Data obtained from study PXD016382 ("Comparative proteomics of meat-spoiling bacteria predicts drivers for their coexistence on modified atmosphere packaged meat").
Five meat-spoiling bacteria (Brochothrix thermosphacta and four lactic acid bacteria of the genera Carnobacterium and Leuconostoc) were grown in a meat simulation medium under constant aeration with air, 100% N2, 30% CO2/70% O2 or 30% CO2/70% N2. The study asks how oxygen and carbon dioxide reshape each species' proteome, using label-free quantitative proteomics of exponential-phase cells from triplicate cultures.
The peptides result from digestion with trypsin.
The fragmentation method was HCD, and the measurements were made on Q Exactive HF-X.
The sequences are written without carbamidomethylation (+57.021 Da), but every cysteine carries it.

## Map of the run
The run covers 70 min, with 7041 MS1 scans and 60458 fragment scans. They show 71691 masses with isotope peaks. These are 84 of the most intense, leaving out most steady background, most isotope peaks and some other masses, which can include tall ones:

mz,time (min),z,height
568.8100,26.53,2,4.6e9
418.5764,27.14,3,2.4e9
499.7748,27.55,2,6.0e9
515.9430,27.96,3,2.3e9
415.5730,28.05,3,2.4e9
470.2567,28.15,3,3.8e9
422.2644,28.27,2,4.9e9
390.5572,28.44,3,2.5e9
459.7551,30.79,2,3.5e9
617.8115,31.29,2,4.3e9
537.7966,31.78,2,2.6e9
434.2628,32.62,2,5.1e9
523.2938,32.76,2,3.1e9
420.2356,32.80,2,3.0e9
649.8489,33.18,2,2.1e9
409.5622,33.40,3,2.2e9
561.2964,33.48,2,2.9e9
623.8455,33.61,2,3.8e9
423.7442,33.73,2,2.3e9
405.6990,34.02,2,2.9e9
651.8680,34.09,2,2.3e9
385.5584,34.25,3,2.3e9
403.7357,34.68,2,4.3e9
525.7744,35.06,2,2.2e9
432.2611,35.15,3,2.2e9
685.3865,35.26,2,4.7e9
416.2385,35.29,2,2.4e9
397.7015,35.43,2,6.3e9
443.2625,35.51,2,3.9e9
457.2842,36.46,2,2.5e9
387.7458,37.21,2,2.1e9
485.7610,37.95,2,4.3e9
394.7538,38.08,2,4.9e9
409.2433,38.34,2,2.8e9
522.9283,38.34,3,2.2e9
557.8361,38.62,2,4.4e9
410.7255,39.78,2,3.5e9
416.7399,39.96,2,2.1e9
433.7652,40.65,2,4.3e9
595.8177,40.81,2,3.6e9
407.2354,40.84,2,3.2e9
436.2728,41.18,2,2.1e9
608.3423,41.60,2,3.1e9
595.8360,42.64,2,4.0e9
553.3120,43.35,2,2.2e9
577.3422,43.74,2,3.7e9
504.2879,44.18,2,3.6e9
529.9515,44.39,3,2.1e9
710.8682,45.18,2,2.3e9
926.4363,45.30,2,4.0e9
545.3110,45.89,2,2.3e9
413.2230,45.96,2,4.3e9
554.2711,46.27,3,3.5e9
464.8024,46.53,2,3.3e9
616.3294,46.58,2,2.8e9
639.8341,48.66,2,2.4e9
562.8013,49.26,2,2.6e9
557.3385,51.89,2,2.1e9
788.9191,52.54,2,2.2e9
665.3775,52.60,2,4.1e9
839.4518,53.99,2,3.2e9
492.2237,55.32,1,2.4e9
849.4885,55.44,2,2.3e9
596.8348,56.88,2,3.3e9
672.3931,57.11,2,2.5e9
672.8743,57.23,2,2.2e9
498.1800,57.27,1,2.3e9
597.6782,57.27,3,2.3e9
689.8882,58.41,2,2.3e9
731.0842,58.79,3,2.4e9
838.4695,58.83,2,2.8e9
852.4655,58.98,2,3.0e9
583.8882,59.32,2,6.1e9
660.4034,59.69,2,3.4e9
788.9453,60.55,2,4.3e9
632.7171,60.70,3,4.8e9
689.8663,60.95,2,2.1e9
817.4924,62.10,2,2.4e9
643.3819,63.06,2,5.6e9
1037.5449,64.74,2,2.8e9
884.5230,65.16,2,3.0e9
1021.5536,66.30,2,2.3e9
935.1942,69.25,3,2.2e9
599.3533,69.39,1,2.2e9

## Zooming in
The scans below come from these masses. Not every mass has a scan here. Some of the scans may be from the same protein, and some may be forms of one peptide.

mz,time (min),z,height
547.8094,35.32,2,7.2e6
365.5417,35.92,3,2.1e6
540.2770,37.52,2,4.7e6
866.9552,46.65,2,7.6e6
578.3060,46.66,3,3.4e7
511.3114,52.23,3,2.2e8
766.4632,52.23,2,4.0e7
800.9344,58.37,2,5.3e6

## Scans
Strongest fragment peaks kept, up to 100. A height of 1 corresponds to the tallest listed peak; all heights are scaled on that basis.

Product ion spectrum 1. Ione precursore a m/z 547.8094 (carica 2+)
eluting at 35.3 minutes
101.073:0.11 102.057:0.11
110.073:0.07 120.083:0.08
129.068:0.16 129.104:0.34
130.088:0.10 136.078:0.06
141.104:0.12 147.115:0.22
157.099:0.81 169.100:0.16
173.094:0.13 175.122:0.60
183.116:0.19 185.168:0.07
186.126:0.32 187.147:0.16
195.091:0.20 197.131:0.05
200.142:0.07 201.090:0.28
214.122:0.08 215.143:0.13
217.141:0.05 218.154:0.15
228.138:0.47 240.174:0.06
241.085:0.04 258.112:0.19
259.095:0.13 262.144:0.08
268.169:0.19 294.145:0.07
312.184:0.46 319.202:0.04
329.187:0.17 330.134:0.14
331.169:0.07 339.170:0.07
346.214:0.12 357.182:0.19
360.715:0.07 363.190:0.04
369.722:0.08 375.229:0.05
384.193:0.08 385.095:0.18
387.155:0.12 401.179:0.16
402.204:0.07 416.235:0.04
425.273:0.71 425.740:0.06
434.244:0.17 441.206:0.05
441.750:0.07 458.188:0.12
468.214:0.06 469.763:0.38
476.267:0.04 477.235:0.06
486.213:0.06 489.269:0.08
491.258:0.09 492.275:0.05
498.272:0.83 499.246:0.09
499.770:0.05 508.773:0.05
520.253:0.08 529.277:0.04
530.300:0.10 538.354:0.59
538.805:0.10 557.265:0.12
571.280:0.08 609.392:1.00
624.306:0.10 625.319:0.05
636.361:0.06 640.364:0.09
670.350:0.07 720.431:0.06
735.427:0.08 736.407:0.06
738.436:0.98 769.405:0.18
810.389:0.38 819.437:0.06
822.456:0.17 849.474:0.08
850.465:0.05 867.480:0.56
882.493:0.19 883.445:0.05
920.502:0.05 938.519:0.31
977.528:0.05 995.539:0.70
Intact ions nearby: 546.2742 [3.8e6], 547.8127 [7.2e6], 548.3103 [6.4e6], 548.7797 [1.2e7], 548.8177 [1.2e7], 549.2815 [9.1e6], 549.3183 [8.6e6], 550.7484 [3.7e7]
ID: VGAEEAILHR 99%
Fragment ions:
175.12 → y1
312.18 → y2
425.27 → y3
538.35 → y4
609.39 → y5
738.44 → y6
369.72 → y6++
867.48 → y7
434.24 → y7++
938.52 → y8
469.76 → y8++
995.54 → y9
498.27 → y9++
157.10 → b2
228.14 → b3
357.18 → b4
557.27 → b6
670.35 → b7
920.50 → b9
720.43 → y6-H2O
360.72 → y6-H2O++
849.47 → y7-H2O
977.53 → y9-H2O
489.27 → y9-H2O++
339.17 → b4-H2O
468.21 → b5-H2O
129.10 → a2
200.14 → a3
329.19 → a4
538.81 → prec-H2O++
101.07 → internal GA-CO
129.07 → internal GA
173.09 → internal AE-CO
201.09 → internal AE
241.09 → internal EE-H2O
258.11 → internal GAE
259.10 → internal EE
330.13 → internal AEE
387.16 → internal GAEE
102.06 → imm E
110.07 → imm H

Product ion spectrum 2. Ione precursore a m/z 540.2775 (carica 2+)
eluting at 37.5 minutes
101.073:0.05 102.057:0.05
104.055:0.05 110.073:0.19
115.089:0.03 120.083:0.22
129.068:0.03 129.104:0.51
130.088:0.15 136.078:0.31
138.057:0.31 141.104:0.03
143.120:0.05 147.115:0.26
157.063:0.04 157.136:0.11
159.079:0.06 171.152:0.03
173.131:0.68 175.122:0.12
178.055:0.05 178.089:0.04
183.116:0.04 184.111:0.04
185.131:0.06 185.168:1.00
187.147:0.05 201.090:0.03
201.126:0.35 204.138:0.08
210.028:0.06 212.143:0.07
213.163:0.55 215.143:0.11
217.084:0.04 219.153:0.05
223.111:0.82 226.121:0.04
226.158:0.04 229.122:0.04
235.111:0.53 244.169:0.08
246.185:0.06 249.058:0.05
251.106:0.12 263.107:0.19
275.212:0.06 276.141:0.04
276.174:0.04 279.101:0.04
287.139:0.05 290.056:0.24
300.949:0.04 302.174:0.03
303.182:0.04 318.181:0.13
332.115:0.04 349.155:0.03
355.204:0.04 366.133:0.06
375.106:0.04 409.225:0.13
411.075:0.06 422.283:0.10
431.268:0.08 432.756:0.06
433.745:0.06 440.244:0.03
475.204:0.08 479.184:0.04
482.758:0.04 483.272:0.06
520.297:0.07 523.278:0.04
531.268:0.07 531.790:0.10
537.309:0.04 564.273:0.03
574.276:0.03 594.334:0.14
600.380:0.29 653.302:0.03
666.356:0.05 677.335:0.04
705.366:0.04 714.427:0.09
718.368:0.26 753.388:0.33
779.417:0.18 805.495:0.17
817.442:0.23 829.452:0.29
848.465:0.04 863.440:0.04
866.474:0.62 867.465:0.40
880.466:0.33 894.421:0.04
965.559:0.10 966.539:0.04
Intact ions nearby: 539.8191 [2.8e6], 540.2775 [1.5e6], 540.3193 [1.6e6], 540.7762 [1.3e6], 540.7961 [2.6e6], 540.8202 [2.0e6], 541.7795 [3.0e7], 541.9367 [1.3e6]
ID: SYDNPGSLVK 90%
Fragment ions:
147.12 → y1
246.19 → y2
600.38 → y6
714.43 → y7
829.45 → y8
251.11 → b2
366.13 → b3
129.10 → y1-H2O
130.09 → y1-NH3
223.11 → a2
531.27 → prec-H2O++
136.08 → imm Y

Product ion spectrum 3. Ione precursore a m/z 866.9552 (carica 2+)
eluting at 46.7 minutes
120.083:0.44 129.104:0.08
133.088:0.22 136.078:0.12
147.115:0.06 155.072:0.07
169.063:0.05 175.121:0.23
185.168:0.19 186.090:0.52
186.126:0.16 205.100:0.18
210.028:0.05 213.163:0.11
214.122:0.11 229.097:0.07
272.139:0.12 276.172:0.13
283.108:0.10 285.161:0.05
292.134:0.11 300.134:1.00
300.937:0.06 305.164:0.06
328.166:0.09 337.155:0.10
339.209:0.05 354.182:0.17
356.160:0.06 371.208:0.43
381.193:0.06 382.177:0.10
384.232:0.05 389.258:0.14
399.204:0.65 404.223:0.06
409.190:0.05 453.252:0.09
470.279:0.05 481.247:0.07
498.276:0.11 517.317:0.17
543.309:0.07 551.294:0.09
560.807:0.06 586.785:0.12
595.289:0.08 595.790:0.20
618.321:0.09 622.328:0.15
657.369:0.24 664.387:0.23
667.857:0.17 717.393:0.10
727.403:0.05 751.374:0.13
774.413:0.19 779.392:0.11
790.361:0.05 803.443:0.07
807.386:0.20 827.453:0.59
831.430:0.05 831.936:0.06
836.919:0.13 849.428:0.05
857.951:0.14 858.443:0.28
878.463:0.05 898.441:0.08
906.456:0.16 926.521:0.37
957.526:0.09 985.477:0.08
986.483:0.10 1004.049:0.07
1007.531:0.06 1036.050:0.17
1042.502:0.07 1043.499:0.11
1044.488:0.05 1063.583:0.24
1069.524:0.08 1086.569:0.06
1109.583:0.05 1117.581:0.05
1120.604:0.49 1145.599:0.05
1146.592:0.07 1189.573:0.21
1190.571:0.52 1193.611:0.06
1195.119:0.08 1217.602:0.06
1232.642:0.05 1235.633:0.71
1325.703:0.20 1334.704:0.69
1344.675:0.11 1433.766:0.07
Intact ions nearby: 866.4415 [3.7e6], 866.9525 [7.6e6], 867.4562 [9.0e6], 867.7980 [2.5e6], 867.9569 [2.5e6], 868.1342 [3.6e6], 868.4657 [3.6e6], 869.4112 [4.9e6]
ID: ANNVVDGHVYFQLTR 99%
Fragment ions:
175.12 → y1
276.17 → y2
389.26 → y3
517.32 → y4
664.39 → y5
827.45 → y6
926.52 → y7
1063.58 → y8
1120.60 → y9
560.81 → y9++
1235.63 → y10
618.32 → y10++
1334.70 → y11
667.86 → y11++
1433.77 → y12
717.39 → y12++
774.41 → y13++
831.43 → y14++
186.09 → b2
300.13 → b3
399.20 → b4
498.28 → b5
807.39 → b8
906.46 → b9
1069.52 → b10
169.06 → b2-NH3
283.11 → b3-NH3
381.19 → b4-H2O
382.18 → b4-NH3
481.25 → b5-NH3
595.29 → b6-H2O
790.36 → b8-NH3
272.14 → a3
371.21 → a4
470.28 → a5
779.39 → a8
878.46 → a9
857.95 → prec-H2O++
858.44 → prec-NH3++
186.13 → internal NV-CO
214.12 → internal NV
229.10 → internal NN
328.17 → internal NNV
409.19 → internal VDGH
120.08 → imm F
136.08 → imm Y
831.94 → y14++ 13C
Probable second peptide in the scan: VLGNFGGGSVLM[Oxidation]KPAAEGSGVTAGGPVR [z=3] - b2 213.16, b4 384.23, y11 957.53, y12 1086.57, y15 1325.70

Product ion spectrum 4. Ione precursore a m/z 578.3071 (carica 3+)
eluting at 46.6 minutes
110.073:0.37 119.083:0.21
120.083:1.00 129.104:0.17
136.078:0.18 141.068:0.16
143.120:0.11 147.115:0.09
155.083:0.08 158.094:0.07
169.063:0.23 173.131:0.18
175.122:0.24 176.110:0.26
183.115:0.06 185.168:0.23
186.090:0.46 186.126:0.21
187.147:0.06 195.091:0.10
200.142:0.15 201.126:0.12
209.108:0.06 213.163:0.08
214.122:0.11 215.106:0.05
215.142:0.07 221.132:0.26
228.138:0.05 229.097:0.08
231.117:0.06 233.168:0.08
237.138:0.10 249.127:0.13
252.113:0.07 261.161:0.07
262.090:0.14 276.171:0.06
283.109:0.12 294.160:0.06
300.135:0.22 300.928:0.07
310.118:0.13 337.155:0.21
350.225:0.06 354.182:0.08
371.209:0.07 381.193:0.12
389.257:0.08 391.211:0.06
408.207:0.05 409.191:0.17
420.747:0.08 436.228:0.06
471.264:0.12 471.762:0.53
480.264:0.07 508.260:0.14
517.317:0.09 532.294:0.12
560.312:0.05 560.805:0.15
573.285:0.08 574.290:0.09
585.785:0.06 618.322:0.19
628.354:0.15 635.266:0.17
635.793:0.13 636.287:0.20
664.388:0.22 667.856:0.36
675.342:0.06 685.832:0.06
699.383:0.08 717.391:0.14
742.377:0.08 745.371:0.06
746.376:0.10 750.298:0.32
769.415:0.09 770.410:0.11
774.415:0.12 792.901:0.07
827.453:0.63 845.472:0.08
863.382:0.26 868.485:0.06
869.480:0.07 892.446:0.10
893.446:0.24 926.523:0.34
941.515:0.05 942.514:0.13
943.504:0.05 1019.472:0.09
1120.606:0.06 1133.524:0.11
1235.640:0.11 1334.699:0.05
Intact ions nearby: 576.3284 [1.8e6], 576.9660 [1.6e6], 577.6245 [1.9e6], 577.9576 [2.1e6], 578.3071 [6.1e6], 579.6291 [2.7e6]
Same neutral mass as scan 3, in a different charge state and at about the same time. The peaks in common include scan 3's y9, y9++, y10, y10++, y11, y11++, y12++ and y13++.
ID: ANNVVDGHVYFQLTR 99%
Fragment ions:
175.12 → y1
276.17 → y2
389.26 → y3
517.32 → y4
664.39 → y5
827.45 → y6
926.52 → y7
532.29 → y8++
1120.61 → y9
560.81 → y9++
1235.64 → y10
618.32 → y10++
1334.70 → y11
667.86 → y11++
717.39 → y12++
774.42 → y13++
186.09 → b2
300.14 → b3
186.13 → y3-H2O++
169.06 → b2-NH3
283.11 → b3-NH3
381.19 → b4-H2O
480.26 → b5-H2O
158.09 → a2
187.15 → internal LT-CO
195.09 → internal GH
214.12 → internal NV
215.11 → internal VD
215.14 → internal LT
229.10 → internal NN
237.14 → internal HV
294.16 → internal GHV
310.12 → internal DGH
409.19 → internal VDGH
110.07 → imm H
120.08 → imm F
136.08 → imm Y

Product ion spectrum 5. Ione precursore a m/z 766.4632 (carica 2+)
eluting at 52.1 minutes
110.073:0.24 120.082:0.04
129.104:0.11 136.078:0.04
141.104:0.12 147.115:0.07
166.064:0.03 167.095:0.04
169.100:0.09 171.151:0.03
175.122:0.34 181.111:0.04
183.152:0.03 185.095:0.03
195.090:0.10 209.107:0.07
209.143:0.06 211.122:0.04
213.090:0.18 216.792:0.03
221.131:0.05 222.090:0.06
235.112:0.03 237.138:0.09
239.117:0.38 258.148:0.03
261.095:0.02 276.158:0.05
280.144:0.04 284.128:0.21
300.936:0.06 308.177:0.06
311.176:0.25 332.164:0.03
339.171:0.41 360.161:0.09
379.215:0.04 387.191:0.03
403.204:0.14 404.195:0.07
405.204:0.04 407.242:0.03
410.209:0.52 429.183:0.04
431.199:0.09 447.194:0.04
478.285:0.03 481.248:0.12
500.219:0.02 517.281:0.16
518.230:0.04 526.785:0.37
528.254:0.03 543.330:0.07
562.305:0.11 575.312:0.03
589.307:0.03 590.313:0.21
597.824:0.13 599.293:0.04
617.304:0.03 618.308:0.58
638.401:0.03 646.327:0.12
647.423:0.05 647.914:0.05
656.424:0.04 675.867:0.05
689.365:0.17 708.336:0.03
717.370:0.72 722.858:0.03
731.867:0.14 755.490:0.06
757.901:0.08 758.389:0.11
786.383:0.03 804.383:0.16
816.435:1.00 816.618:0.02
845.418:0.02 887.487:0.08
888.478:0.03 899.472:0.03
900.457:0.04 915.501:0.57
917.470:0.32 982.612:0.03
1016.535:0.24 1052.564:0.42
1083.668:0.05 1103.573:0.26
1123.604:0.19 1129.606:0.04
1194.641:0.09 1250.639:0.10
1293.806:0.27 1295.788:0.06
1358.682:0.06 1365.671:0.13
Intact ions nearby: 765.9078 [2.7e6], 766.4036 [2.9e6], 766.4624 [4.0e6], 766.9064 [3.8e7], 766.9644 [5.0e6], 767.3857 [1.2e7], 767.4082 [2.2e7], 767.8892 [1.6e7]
ID: THPLTNLVLPGITR 90%
Fragment ions:
175.12 → y1
543.33 → y5
656.42 → y6
755.49 → y7
982.61 → y9
1083.67 → y10
1293.81 → y12
239.12 → b2
211.12 → a2
308.18 → a3
110.07 → imm H
Probable second peptide in the scan: APDFSVLDNGLEEK [z=2] - y1 147.12, b2 169.10, y2 276.16, b3 284.13, y3 405.20, b4 431.20, b5 518.23, y5 575.31, b6 617.30, y7 804.38, b8 845.42, y8 917.47, y9 1016.54, y10 1103.57, y11 1250.64, y12 1365.67

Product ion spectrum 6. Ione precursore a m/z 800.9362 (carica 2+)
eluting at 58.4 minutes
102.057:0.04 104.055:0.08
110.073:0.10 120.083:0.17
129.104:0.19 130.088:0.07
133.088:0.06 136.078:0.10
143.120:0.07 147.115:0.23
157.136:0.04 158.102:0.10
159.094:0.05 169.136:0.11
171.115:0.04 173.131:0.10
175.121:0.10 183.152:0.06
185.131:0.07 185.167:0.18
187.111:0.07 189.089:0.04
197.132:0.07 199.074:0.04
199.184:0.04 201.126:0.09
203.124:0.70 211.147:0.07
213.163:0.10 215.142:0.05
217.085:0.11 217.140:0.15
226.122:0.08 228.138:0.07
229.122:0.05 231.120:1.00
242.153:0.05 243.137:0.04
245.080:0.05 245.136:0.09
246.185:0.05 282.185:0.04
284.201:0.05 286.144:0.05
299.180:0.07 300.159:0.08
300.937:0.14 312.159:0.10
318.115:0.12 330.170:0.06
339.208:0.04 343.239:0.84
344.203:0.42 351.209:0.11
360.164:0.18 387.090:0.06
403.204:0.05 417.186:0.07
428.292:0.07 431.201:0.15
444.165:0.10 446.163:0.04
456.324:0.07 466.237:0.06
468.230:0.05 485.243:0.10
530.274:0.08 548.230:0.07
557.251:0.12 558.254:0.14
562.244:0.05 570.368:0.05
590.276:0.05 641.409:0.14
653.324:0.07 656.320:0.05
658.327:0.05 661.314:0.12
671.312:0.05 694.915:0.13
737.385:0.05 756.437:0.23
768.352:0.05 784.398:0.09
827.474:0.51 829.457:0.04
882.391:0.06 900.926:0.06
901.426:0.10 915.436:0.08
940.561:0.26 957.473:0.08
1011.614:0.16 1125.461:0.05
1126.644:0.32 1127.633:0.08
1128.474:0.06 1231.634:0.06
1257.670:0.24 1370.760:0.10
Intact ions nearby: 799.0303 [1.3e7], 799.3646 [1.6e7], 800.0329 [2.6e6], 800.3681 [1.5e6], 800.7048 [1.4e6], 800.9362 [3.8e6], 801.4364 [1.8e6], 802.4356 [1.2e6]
ID: MVIMDAIADANIPVK 99%
Fragment ions:
147.12 → y1
246.19 → y2
343.24 → y3
456.32 → y4
570.37 → y5
641.41 → y6
756.44 → y7
827.47 → y8
940.56 → y9
1257.67 → y12
1370.76 → y13
231.12 → b2
344.20 → b3
590.28 → b5
661.31 → b6
129.10 → y1-H2O
130.09 → y1-NH3
203.12 → a2
157.14 → internal AI-CO
169.14 → internal PV-CO
183.15 → internal IP-CO
185.13 → internal AI
185.17 → internal VI-CO
197.13 → internal PV
211.15 → internal IP
213.16 → internal VI
217.14 → internal IM-CO
228.14 → internal NI
245.14 → internal IM
300.16 → internal DAI
318.12 → internal MDA
360.16 → internal IMD
431.20 → internal IMDA
104.06 → imm M

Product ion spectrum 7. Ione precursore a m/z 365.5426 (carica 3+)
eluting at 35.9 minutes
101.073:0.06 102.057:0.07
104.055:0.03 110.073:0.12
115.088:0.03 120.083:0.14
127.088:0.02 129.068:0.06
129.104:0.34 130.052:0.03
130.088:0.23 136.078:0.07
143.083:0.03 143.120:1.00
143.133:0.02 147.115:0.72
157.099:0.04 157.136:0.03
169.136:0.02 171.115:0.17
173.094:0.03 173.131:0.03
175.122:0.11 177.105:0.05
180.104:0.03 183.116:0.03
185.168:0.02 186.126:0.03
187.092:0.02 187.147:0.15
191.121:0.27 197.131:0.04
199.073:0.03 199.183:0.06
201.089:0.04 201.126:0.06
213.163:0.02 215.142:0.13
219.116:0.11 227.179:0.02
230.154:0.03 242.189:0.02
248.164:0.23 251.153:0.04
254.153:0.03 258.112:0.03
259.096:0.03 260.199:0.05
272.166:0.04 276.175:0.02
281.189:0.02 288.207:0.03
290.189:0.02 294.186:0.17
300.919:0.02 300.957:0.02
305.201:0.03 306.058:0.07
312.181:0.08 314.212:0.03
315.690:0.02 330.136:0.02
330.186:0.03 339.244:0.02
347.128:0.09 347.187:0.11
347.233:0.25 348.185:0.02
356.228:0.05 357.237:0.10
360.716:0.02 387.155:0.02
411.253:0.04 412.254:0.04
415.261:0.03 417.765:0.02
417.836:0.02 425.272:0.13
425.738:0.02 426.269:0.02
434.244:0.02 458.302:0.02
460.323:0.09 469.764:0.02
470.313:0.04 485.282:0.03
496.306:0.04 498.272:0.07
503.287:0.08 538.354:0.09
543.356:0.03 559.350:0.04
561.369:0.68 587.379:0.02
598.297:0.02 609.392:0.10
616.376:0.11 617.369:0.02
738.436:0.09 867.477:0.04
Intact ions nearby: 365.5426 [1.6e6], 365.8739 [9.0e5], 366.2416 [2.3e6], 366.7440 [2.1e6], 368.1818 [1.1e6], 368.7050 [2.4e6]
The same neutral mass as scan 1, in a different charge state. Shared peaks include that scan's y3, y4, y5, y6, y7, y7++, y8++ and y9++.
ID: VGAEEAILHR 90%
Fragment ions:
175.12 → y1
312.18 → y2
425.27 → y3
538.35 → y4
609.39 → y5
305.20 → y5++
738.44 → y6
867.48 → y7
434.24 → y7++
469.76 → y8++
498.27 → y9++
157.10 → b2
360.72 → y6-H2O++
129.10 → a2
102.06 → imm E
110.07 → imm H

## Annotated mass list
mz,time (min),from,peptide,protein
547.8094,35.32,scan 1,VGAEEAILHR,dat
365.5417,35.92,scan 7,VGAEEAILHR,dat
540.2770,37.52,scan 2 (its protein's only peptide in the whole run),SYDNPGSLVK,Tyrosine-protein phosphatase (A0A1D2L9C5) (rests on one peptide)
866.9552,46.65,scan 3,ANNVVDGHVYFQLTR,dat
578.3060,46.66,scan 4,ANNVVDGHVYFQLTR,dat
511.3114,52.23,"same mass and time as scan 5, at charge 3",THPLTNLVLPGITR,dat
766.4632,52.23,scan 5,THPLTNLVLPGITR,dat
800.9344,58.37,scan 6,MVIMDAIADANIPVK,dat

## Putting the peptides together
- Scans 1, 3, 4, 5, 6 and 7: 4 peptides of D-alanine aminotransferase (dat, A0A1D2L7U6). These scans cover residues 79-93, 162-171 and 193-221 of its 283 residues.